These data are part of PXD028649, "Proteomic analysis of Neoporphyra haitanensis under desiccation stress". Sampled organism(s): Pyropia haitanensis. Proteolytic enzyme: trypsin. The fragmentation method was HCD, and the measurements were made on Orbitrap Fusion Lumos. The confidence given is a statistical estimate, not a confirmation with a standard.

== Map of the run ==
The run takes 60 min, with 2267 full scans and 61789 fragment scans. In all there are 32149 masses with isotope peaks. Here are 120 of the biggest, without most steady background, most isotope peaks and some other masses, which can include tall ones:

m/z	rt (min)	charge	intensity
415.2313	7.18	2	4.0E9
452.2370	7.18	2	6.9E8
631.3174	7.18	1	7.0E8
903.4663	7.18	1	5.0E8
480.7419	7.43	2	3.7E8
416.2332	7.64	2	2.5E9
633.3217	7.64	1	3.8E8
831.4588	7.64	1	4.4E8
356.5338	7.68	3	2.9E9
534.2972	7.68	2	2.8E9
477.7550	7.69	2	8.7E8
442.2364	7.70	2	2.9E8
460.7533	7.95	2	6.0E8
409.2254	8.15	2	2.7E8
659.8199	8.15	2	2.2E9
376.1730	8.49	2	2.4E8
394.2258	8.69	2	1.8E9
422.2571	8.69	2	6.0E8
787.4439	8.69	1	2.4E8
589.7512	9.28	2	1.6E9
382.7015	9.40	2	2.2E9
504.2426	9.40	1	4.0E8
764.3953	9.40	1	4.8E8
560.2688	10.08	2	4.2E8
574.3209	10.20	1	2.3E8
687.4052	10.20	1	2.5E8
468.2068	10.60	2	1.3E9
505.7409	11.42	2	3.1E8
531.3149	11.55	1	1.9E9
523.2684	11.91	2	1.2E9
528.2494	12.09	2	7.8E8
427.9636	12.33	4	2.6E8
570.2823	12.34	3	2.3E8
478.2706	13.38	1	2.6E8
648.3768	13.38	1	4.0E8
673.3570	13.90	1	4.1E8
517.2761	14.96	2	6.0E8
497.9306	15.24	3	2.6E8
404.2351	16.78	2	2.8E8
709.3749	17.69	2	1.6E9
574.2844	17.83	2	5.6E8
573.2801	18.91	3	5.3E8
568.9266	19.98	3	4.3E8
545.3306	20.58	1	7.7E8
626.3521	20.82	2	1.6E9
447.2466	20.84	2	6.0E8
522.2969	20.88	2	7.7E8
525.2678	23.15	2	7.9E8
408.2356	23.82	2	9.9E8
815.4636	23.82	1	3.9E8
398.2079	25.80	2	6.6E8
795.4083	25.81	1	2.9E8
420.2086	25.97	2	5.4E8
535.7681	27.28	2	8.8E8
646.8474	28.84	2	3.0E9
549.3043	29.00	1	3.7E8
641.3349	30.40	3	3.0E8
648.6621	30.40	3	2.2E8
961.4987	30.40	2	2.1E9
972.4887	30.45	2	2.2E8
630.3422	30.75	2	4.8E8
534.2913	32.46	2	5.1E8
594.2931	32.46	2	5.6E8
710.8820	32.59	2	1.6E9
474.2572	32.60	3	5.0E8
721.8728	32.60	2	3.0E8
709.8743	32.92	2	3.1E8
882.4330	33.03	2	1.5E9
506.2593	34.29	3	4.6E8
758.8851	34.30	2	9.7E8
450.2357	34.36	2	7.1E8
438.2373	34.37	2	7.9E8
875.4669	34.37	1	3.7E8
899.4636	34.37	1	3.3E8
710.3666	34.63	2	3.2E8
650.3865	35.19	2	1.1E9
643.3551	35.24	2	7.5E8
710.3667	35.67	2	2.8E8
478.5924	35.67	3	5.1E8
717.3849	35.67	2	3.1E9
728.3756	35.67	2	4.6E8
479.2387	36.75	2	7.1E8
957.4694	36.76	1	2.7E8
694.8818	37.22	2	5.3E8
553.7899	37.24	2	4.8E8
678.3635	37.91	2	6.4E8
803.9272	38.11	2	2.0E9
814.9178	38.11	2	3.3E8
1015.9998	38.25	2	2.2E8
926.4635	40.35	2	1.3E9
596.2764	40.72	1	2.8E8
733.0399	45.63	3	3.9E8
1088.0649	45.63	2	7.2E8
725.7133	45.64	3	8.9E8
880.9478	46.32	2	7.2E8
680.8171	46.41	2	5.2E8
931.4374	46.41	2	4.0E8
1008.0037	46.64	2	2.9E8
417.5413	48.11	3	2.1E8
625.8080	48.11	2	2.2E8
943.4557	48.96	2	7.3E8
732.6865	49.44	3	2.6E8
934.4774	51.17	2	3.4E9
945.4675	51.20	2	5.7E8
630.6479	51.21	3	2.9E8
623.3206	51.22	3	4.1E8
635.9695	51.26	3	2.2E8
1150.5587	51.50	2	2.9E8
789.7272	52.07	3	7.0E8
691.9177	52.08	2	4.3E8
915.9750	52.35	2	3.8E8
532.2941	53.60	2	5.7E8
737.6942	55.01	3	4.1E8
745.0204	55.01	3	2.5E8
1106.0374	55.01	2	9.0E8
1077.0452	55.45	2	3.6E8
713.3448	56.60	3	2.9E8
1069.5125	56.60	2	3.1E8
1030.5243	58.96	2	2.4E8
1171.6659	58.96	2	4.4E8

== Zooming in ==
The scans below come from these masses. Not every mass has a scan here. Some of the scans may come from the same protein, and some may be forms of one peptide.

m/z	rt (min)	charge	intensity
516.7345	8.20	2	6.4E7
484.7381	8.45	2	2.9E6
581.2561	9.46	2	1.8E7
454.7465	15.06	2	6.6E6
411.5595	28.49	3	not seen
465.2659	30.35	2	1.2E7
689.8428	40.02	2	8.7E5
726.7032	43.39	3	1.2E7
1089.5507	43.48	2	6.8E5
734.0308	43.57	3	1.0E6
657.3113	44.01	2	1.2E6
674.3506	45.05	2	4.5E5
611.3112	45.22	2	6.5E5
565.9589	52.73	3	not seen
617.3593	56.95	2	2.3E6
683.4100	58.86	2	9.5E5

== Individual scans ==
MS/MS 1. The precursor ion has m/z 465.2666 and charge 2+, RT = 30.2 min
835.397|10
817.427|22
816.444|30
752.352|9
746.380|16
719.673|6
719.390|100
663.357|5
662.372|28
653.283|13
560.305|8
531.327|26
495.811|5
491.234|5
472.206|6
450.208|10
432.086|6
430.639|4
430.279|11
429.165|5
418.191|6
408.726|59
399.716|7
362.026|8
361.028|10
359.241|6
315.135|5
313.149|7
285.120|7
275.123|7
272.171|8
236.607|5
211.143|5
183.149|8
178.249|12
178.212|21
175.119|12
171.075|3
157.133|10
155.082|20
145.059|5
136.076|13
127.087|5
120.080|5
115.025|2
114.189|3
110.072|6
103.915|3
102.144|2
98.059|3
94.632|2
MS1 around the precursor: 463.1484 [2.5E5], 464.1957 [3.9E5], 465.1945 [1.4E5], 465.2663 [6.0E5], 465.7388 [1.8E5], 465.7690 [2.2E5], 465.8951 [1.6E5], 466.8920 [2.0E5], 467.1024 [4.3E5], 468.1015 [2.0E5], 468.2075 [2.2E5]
Top candidate: LPGMTALAR (prob. 0.99)
Marked peaks:
m/z 719.390: y7
m/z 408.726: y8^2
m/z 816.444: y8
m/z 662.372: y6
m/z 531.327: y5
m/z 155.082: internal-PG
m/z 175.119: y1
m/z 430.279: y4
m/z 183.149: a2
m/z 399.716: y8-H2O^2
m/z 359.241: y3
m/z 211.143: b2
m/z 127.087: internal-PG-CO

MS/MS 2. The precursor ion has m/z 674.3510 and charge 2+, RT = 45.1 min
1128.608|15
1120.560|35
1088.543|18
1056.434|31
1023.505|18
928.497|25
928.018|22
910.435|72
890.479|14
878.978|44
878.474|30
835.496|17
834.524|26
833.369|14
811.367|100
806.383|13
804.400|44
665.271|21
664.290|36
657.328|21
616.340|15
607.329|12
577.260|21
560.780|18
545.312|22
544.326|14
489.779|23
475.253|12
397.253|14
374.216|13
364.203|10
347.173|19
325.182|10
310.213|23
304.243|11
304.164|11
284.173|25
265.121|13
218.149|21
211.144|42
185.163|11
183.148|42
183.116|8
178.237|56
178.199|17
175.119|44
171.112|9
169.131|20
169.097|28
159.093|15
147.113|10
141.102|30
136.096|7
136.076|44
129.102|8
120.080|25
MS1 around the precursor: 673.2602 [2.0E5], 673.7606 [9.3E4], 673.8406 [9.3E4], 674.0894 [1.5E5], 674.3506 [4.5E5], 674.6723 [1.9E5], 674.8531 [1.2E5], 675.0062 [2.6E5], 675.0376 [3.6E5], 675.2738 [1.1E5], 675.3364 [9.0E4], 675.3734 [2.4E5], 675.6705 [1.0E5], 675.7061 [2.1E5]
Top candidate: GGLPLVFSGETDR (prob. 0.99)
Marked peaks:
m/z 811.367: y7
m/z 910.435: y8
m/z 175.119: y1
m/z 664.290: y6
m/z 1120.560: y10
m/z 120.080: Imm-F
m/z 310.213: internal-PLV
m/z 577.260: y5
m/z 560.780: y10^2
m/z 1023.505: y9
m/z 325.182: b4

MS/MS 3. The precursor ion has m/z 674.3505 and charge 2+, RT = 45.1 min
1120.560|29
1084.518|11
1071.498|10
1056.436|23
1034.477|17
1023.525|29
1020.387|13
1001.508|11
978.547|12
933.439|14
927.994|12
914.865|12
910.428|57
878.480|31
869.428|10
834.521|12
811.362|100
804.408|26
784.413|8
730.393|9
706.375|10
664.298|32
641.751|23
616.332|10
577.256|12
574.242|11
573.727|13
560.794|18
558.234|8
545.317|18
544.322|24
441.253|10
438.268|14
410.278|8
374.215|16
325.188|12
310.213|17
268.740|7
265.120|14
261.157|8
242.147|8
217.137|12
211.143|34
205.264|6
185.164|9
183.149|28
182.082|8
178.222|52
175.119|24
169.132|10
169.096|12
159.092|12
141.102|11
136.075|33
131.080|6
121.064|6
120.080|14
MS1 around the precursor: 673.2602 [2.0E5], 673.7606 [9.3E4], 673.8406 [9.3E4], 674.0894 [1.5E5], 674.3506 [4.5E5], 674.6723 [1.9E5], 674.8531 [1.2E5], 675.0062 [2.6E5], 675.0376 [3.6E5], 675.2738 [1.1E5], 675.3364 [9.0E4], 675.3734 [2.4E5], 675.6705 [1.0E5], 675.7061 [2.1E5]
Same precursor as scan 2 and at about the same time. Shared peaks include that scan's y1, y5, y6, y7, y8, y9, y10 and y10^2.
Top candidate: GGLPLVFSGETDR (prob. 0.99)
Marked peaks:
m/z 811.362: y7
m/z 910.428: y8
m/z 664.298: y6
m/z 1120.560: y10
m/z 1023.525: y9
m/z 175.119: y1
m/z 560.794: y10^2
m/z 310.213: internal-PLV
m/z 120.080: Imm-F
m/z 438.268: b5
m/z 325.188: b4
m/z 577.256: y5
m/z 410.278: a5

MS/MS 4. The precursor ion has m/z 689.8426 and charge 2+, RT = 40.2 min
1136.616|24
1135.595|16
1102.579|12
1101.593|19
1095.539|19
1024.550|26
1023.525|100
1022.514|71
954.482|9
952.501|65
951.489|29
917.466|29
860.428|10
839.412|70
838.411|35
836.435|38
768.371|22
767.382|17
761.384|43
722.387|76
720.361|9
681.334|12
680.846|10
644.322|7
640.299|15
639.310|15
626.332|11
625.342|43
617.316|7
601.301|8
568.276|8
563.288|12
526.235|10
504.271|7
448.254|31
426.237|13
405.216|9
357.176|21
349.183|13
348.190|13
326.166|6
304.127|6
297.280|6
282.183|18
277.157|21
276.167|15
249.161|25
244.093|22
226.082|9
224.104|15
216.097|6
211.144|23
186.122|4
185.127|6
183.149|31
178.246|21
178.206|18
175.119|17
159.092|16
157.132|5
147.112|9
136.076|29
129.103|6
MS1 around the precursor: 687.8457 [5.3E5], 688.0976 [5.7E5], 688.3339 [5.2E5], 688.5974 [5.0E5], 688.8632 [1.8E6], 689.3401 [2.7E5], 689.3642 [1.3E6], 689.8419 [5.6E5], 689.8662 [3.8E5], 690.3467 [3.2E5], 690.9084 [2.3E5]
Top candidate: QDIWNPYISSR (prob. 0.99)
Marked peaks:
m/z 722.387: y6
m/z 1022.514: y8
m/z 625.342: y5
m/z 836.435: y7
m/z 136.076: Imm-Y
m/z 244.093: b2
m/z 357.176: b3
m/z 175.119: y1
m/z 159.092: Imm-W
m/z 1135.595: y9
m/z 349.183: y3
m/z 681.334: prec-NH3^2
m/z 526.235: b4-NH3
m/z 680.846: prec-H2O^2
m/z 226.082: b2-H2O
m/z 216.097: a2

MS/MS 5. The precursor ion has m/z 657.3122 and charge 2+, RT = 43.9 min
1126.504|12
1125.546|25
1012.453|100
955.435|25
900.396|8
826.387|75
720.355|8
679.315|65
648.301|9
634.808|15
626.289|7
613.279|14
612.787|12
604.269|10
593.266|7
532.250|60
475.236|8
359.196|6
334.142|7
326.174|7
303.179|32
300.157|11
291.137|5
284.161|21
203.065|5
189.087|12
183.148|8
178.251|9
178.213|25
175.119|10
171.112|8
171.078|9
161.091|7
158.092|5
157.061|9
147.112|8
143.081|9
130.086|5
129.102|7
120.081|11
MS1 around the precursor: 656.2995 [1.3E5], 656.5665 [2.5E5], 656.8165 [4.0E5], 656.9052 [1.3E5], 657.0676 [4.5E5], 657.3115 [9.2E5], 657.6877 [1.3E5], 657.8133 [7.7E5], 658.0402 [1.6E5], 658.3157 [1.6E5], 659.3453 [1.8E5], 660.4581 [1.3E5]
Top candidate: STLGEFFGGDAGR (prob. 0.99)
Marked peaks:
m/z 1012.453: y10
m/z 826.387: y8
m/z 679.315: y7
m/z 532.250: y6
m/z 303.179: y3
m/z 1125.546: y11
m/z 955.435: y9
m/z 284.161: b3-H2O
m/z 189.087: b2
m/z 300.157: internal-LGE
m/z 120.081: Imm-F
m/z 175.119: y1
m/z 171.078: b2-H2O
m/z 648.301: prec-H2O^2
m/z 171.112: internal-LG
m/z 334.142: internal-GEF
m/z 161.091: a2
m/z 359.196: b4
m/z 158.092: y1-NH3

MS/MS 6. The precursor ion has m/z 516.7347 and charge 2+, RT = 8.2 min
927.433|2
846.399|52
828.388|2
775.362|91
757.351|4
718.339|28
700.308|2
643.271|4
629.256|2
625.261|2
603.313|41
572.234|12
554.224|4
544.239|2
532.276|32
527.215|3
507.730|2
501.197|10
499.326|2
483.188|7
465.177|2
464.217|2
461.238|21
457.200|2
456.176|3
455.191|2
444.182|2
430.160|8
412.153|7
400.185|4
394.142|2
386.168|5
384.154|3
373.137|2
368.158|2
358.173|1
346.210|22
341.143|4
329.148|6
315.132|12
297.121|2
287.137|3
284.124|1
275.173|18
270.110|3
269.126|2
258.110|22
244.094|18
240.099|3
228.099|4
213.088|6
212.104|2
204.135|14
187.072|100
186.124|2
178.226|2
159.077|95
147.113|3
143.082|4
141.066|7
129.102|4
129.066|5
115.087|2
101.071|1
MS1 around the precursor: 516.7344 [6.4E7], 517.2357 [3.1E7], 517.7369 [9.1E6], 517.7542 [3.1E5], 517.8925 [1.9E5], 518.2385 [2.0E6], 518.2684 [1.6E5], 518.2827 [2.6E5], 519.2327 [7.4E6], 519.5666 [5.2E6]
Top candidate: DAAGDAADAAGK (prob. 0.99)
Marked peaks:
m/z 187.072: b2
m/z 159.077: a2
m/z 775.362: y9
m/z 846.399: y10
m/z 603.313: y7
m/z 532.276: y6
m/z 718.339: y8
m/z 258.110: b3
m/z 346.210: y4
m/z 461.238: y5
m/z 275.173: y3
m/z 244.094: internal-AGD
m/z 204.135: y2
m/z 572.234: b7
m/z 315.132: b4
m/z 501.197: b6
m/z 430.160: b5
m/z 483.188: b6-H2O
m/z 329.148: internal-AADA
m/z 129.066: internal-AG
m/z 554.224: b7-H2O
m/z 129.102: y1-H2O
m/z 757.351: y9-H2O
m/z 143.082: internal-AA
m/z 287.137: a4
m/z 147.113: y1
m/z 240.099: b3-H2O
m/z 297.121: b4-H2O
m/z 115.087: internal-AA-CO
m/z 186.124: y2-H2O
m/z 828.388: y10-H2O
m/z 373.137: internal-DAAD
m/z 544.239: a7
m/z 507.730: prec-H2O^2
m/z 101.071: internal-AG-CO

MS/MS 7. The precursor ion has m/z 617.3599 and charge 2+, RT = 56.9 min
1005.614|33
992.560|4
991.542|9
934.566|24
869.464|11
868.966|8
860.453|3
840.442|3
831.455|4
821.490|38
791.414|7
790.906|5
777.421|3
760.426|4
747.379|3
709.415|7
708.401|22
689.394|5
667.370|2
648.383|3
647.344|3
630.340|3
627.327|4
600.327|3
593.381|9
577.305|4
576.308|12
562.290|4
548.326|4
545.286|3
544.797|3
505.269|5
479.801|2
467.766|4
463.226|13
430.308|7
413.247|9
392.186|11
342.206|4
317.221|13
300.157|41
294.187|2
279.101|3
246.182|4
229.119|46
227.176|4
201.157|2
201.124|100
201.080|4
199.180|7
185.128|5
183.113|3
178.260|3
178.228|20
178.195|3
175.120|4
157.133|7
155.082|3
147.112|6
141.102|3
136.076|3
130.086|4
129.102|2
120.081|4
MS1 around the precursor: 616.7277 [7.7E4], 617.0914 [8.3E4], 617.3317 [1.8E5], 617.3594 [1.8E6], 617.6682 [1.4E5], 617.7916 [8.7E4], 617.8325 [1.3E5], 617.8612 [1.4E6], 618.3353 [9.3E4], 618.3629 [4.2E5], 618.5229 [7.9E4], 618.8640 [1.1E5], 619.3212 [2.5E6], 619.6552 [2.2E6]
Top candidate: DIALIDYIAVK (prob. 0.99)
Marked peaks:
m/z 201.124: a2
m/z 229.119: b2
m/z 300.157: b3
m/z 821.490: y7
m/z 1005.614: y9
m/z 934.566: y8
m/z 708.401: y6
m/z 463.226: internal-DYIA
m/z 317.221: y3
m/z 392.186: internal-IDY
m/z 413.247: b4
m/z 593.381: y5
m/z 157.133: internal-IA-CO
m/z 199.180: internal-LI-CO
m/z 430.308: y4
m/z 147.112: y1
m/z 505.269: internal-LIDY
m/z 185.128: internal-IA
m/z 227.176: internal-LI
m/z 342.206: internal-LID
m/z 130.086: y1-NH3
m/z 246.182: y2
m/z 136.076: Imm-Y
m/z 279.101: internal-DY
m/z 129.102: y1-H2O

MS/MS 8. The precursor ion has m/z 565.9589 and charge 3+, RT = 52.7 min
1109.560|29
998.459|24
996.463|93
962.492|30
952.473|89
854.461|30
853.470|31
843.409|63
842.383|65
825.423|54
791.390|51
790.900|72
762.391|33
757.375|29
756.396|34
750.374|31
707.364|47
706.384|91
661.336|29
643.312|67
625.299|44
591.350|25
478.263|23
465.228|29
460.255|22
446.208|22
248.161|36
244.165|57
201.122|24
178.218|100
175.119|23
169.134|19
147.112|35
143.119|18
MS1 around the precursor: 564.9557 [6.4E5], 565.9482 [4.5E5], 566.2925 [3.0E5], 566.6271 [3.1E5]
Top candidate: ELRDELSFDIFSPK (prob. 0.99)
Marked peaks:
m/z 706.384: y6
m/z 643.312: b5
m/z 843.409: b7
m/z 244.165: y2
m/z 825.423: b7-H2O
m/z 625.299: b5-H2O
m/z 147.112: y1
m/z 756.396: b6
m/z 591.350: y5
m/z 478.263: y4
m/z 460.255: y4-H2O

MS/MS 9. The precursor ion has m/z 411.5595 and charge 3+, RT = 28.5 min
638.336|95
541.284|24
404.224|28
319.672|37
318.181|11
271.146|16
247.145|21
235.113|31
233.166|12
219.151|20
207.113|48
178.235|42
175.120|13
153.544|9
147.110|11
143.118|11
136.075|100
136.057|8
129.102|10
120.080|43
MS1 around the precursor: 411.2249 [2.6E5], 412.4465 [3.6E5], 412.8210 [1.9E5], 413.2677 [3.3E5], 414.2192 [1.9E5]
Top candidate: YAVFLPHTAGR isolated at M+1 (prob. 0.85)
Marked peaks:
m/z 136.075: Imm-Y
m/z 638.336: y6
m/z 207.113: a2
m/z 120.080: Imm-F
m/z 319.672: y6^2
m/z 404.224: y4
m/z 541.284: y5
m/z 247.145: internal-VF
m/z 219.151: internal-VF-CO
m/z 271.146: y5^2
m/z 175.120: y1
m/z 318.181: internal-AVF

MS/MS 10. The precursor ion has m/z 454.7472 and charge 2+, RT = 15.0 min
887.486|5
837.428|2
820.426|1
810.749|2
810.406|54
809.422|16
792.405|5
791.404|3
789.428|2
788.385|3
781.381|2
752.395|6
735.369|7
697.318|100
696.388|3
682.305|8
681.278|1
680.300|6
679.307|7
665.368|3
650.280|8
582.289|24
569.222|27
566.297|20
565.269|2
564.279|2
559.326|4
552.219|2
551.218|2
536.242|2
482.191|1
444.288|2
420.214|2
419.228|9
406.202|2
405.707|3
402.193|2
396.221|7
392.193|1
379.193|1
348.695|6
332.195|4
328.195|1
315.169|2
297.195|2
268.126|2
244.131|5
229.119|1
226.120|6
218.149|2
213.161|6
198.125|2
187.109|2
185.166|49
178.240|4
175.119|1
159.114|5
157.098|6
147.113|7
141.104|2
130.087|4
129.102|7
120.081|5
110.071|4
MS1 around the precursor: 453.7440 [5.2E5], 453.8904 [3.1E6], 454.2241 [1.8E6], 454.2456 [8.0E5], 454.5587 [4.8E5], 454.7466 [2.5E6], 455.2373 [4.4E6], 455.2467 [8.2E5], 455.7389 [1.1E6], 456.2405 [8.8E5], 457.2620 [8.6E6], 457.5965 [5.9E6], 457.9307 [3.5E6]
Top candidate: VGSVFSNAK (prob. 0.99)
Marked peaks:
m/z 566.297: y5
m/z 809.422: y8
m/z 419.228: y4
m/z 147.113: y1
m/z 129.102: a2
m/z 735.369: y7-NH3
m/z 157.098: b2
m/z 226.120: b3-H2O
m/z 752.395: y7
m/z 792.405: y8-NH3
m/z 120.081: Imm-F
m/z 244.131: b3
m/z 130.087: y1-NH3
m/z 332.195: y3
m/z 665.368: y6
m/z 791.404: y8-H2O
m/z 402.193: y4-NH3
m/z 218.149: y2
m/z 315.169: y3-NH3

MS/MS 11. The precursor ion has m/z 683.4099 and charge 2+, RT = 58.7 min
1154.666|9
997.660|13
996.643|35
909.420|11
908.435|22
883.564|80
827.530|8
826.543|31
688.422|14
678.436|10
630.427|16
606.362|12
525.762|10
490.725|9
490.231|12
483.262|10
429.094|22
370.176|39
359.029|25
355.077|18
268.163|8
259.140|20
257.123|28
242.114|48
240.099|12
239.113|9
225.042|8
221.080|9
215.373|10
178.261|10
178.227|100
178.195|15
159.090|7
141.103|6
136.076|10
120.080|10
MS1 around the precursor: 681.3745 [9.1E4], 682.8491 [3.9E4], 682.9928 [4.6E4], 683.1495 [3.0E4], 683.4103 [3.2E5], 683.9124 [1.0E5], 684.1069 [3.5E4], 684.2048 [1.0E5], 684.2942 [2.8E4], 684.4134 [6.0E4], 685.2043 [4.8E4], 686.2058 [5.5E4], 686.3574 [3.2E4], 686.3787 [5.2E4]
Top candidate: [+42.0106]-AQQLGPVASVLLK (prob. 0.90)
Marked peaks:
m/z 883.564: y9
m/z 242.114: b2
m/z 370.176: b3
m/z 996.643: y10
m/z 826.543: y8
m/z 630.427: y6
m/z 483.262: b4

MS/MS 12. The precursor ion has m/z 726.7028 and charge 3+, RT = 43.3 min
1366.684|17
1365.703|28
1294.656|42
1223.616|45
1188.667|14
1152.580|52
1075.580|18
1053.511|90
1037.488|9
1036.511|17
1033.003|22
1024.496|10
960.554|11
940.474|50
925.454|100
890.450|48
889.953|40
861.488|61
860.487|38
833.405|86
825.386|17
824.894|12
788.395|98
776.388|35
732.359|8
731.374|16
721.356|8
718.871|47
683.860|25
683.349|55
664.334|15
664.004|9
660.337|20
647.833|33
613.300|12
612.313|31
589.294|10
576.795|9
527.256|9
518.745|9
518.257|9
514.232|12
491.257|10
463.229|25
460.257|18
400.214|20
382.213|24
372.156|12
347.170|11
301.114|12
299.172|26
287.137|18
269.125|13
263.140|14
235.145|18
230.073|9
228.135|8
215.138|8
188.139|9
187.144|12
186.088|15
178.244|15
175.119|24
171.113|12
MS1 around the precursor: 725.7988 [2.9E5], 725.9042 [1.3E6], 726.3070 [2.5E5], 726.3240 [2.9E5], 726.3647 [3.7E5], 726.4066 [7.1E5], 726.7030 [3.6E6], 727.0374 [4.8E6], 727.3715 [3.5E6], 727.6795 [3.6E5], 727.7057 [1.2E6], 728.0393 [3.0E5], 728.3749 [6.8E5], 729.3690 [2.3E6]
Top candidate: IGQTLNDAAAAVQHGAAELGDR (prob. 0.99)
Marked peaks:
m/z 925.454: y9
m/z 788.395: y8
m/z 1053.511: y10
m/z 833.405: y17^2
m/z 683.349: y14^2
m/z 1152.580: y11
m/z 940.474: y19^2
m/z 890.450: y18^2 13C
m/z 718.871: y15^2
m/z 1223.616: y12
m/z 1294.656: y13
m/z 889.953: y18^2
m/z 776.388: y16^2
m/z 647.833: y13^2
m/z 612.313: y12^2
m/z 1365.703: y14
m/z 299.172: b3
m/z 463.229: y9^2
m/z 382.213: b4-H2O
m/z 175.119: y1
m/z 1033.003: y21^2
m/z 400.214: b4
m/z 660.337: y6
m/z 287.137: internal-GQT
m/z 460.257: y4
m/z 731.374: y7
m/z 186.088: internal-GQ
m/z 269.125: internal-GQT-H2O
m/z 171.113: b2
m/z 301.114: internal-NDA
m/z 187.144: internal-TL-CO
m/z 372.156: internal-NDAA
m/z 824.894: y17-NH3^2
m/z 347.170: y3
m/z 1024.496: y21-NH3^2
m/z 589.294: y5
m/z 576.795: y11^2
m/z 518.745: y10-NH3^2
m/z 527.256: y10^2
m/z 518.257: y10-H2O^2
m/z 215.138: internal-TL
m/z 228.135: internal-LN

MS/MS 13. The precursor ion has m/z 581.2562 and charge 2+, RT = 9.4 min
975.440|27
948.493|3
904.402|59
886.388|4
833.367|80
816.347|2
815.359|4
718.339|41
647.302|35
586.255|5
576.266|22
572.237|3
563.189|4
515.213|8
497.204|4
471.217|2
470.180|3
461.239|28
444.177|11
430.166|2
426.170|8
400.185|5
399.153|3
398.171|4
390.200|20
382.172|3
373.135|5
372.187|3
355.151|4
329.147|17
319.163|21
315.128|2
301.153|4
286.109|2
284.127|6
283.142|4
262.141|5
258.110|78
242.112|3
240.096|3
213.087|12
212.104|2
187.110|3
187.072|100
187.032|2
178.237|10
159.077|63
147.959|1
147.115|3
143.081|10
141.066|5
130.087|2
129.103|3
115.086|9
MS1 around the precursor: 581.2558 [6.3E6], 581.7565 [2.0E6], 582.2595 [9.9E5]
Top candidate: DAAADAGADAKDA (prob. 0.99)
Marked peaks:
m/z 187.072: b2
m/z 833.367: y9
m/z 258.110: b3
m/z 159.077: a2
m/z 904.402: y10
m/z 718.339: y8
m/z 647.302: y7
m/z 975.440: y11
m/z 329.147: b4
m/z 444.177: b5
m/z 143.081: internal-AA
m/z 115.086: internal-AA-CO
m/z 515.213: b6
m/z 301.153: a4
m/z 815.359: y9-H2O
m/z 886.388: y10-H2O
m/z 497.204: b6-H2O
m/z 240.096: b3-H2O
m/z 572.237: b7
m/z 816.347: y9-NH3

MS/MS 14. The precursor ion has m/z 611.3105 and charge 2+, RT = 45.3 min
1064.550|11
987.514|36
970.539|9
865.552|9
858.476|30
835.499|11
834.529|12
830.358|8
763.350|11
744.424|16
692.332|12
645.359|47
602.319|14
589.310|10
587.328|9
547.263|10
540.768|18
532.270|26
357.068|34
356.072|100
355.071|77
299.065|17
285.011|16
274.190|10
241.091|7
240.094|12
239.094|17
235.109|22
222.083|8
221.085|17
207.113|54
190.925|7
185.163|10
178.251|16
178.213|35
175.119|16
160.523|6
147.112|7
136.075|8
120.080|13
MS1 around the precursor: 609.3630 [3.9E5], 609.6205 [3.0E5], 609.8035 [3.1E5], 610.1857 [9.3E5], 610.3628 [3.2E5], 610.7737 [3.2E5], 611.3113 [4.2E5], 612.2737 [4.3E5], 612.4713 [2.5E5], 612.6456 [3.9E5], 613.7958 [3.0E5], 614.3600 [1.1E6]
Top candidate: SFENVLEEVR (prob. 0.99)
Marked peaks:
m/z 207.113: a2
m/z 645.359: y5
m/z 987.514: y8
m/z 858.476: y7
m/z 532.270: y4
m/z 235.109: b2
m/z 175.119: y1
m/z 744.424: y6
m/z 120.080: Imm-F
m/z 274.190: y2

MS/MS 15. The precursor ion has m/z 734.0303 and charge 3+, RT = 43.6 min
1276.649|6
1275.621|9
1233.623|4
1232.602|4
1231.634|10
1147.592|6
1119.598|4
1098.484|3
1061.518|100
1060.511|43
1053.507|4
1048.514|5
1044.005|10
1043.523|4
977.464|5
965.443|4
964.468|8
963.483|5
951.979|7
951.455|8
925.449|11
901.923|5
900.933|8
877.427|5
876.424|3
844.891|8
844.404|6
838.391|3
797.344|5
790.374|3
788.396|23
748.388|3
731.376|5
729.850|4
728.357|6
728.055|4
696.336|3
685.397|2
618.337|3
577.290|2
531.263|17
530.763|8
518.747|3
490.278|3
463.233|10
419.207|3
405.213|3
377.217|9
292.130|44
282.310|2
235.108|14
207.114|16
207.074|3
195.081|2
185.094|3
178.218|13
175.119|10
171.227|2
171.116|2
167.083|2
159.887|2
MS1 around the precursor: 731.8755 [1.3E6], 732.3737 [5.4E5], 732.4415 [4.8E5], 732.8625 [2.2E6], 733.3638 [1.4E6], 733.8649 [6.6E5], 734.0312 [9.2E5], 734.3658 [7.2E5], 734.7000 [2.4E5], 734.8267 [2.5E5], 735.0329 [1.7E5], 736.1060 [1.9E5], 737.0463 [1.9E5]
Against scan 12, this peptide measures about 21.98 Da heavier. Recurring here: scan 12's b2, y1, y7, y8, y9, y9^2 and y10. Shifted by that mass, divided by the ion's charge: scan 12's y17^2 to 844.404, y18^2 to 900.933, y19^2 to 951.455, y21^2 to 1044.005.
Top candidate: IGQTLNDAAAAVQHGAAELGDR with a sodium ion in place of a proton (+21.982 Da); the site is not settled (prob. 0.90)
Marked peaks:
m/z 788.396: y8
m/z 925.449: y9
m/z 463.233: y9^2
m/z 1044.005: y21^2
m/z 175.119: y1
m/z 1275.621: b13
m/z 951.455: y19^2
m/z 900.933: y18^2
m/z 1276.649: y13-H2O
m/z 844.404: y17^2
m/z 728.357: prec-NH3^3
m/z 1147.592: b12
m/z 1048.514: b11
m/z 977.464: b10
m/z 731.376: y7
m/z 1053.507: y10
m/z 518.747: y10-NH3^2
m/z 696.336: y21^3
m/z 171.116: b2

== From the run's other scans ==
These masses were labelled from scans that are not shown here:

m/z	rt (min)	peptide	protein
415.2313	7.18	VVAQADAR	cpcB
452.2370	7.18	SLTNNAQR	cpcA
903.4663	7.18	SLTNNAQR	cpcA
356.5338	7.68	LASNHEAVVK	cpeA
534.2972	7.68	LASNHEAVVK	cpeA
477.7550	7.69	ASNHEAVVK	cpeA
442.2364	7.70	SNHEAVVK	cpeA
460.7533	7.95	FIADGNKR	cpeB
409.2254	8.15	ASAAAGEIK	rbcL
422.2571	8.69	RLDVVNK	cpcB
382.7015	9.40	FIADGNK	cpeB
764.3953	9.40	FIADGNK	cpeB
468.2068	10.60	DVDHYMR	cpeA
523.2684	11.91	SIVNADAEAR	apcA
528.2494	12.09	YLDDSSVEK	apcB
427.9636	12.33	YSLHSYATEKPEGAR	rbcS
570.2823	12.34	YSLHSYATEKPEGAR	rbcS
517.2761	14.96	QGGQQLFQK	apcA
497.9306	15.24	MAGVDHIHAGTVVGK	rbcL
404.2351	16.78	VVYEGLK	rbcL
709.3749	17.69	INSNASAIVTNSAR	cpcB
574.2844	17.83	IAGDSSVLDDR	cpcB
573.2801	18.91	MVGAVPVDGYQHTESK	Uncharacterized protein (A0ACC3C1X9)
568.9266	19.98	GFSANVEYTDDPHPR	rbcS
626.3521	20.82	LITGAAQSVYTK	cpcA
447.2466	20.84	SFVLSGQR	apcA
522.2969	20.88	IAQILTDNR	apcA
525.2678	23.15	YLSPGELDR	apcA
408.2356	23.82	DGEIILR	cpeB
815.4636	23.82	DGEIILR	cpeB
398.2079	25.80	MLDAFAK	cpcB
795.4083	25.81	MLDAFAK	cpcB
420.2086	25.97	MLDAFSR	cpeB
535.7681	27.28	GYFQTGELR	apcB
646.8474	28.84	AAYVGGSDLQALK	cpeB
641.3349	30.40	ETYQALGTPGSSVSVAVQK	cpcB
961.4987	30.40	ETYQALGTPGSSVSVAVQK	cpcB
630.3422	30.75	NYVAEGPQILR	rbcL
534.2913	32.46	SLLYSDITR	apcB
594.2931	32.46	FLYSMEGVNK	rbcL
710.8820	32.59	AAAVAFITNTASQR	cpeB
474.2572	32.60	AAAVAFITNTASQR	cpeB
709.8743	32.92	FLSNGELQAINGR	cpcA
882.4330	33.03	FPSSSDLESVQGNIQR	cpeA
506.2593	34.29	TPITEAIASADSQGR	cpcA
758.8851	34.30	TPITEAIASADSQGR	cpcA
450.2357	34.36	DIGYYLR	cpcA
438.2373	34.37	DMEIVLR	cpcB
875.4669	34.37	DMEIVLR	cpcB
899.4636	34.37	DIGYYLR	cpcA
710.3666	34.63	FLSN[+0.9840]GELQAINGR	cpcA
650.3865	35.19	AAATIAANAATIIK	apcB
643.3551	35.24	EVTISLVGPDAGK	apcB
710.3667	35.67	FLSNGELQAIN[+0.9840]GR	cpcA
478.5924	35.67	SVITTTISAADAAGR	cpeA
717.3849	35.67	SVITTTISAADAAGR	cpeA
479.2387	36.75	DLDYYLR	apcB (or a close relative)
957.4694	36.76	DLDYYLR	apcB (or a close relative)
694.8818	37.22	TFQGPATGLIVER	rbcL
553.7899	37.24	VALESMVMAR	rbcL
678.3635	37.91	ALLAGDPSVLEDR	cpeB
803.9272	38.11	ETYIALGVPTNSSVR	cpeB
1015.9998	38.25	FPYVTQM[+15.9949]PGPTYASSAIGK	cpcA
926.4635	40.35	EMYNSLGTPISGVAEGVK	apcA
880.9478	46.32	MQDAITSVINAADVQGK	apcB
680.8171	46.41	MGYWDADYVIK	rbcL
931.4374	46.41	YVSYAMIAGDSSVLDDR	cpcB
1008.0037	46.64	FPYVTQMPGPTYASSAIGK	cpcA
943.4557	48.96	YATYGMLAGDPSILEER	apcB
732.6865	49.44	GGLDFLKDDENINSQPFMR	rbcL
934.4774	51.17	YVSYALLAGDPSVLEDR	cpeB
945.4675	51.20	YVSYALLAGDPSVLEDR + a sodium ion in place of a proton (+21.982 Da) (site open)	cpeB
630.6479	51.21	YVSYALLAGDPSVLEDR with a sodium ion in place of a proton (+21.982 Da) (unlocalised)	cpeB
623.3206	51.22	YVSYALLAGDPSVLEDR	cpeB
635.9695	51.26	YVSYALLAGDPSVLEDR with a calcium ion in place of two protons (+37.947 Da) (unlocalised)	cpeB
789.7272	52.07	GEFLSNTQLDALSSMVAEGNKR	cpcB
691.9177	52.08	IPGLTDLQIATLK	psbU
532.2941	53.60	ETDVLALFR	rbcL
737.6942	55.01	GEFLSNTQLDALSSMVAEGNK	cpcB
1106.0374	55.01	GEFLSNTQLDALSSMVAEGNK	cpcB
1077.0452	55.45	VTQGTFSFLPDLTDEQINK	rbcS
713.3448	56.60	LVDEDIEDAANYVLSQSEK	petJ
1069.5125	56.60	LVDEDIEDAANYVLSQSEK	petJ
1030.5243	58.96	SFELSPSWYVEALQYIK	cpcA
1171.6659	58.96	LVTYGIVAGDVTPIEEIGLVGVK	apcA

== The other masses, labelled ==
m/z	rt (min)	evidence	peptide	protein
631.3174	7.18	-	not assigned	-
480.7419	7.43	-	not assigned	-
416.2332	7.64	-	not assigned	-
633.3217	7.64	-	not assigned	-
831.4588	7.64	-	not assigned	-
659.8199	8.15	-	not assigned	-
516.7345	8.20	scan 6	DAAGDAADAAGK	Uncharacterized protein (A0ACC3C6P9)
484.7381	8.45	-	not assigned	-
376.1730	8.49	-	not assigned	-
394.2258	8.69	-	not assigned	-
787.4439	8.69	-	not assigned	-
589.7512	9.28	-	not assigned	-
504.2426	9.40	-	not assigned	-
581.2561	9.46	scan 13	DAAADAGADAKDA	Uncharacterized protein (A0ACC3C6P9)
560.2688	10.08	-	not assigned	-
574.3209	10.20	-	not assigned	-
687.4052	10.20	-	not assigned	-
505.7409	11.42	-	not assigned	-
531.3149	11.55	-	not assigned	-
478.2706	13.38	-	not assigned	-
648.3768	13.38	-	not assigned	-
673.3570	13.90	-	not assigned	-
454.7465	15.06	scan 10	VGSVFSNAK	Uncharacterized protein (A0ACC3C6P9)
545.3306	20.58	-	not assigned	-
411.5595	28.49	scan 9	YAVFLPHTAGR isolated at M+1	Uncharacterized protein (A0ACC3C7L9)
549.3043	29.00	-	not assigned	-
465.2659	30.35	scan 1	LPGMTALAR	Uncharacterized protein (A0ACC3BX32)
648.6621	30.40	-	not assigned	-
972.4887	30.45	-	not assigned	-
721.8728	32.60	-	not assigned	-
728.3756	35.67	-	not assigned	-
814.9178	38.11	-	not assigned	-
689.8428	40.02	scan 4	QDIWNPYISSR	Uncharacterized protein (A0ACC3BX32)
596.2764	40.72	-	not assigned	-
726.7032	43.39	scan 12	IGQTLNDAAAAVQHGAAELGDR	Uncharacterized protein (A0ACC3C6P9)
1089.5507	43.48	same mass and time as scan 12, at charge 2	IGQTLNDAAAAVQHGAAELGDR	Uncharacterized protein (A0ACC3C6P9)
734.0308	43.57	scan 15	IGQTLNDAAAAVQHGAAELGDR and a sodium ion in place of a proton (+21.982 Da), position not fixed by the fragments	Uncharacterized protein (A0ACC3C6P9)
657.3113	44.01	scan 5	STLGEFFGGDAGR	Caspase-like protein (A0A0Y0ITA6)
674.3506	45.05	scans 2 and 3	GGLPLVFSGETDR	Uncharacterized protein (A0ACC3C270)
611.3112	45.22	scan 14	SFENVLEEVR	a variant or close relative of Uncharacterized protein (A0ACC3C270)
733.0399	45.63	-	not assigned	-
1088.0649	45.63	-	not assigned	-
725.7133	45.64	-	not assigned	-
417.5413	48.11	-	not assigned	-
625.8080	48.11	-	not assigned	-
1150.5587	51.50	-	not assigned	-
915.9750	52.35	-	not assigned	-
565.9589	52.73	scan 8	ELRDELSFDIFSPK	Uncharacterized protein (A0ACC3CBH3)
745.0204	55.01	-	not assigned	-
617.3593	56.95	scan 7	DIALIDYIAVK	Uncharacterized protein (A0ACC3C7L9)
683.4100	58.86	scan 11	[+42.0106]-AQQLGPVASVLLK	Uncharacterized protein (A0ACC3BX32)

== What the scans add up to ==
- Scans 1, 4 and 11: 3 peptides of Uncharacterized protein (I4F81_004869, A0ACC3BX32, Pyropia yezoensis). These scans cover residues 2-23 and 95-105 of its 119 residues.
- Scans 2, 3 and 14: 2 peptides of Uncharacterized protein (I4F81_006604, A0ACC3C270, Pyropia yezoensis) or of its close relatives.
- Scans 6, 10, 12, 13 and 15: 4 peptides of Uncharacterized protein (I4F81_008190, A0ACC3C6P9, Pyropia yezoensis). These scans cover residues 4-34, 86-98 and 126-137 of its 372 residues.
- Scans 7 and 9: 2 peptides of Uncharacterized protein (I4F81_008256, A0ACC3C7L9, Pyropia yezoensis). These scans cover residues 20-30 and 33-43 of its 192 residues.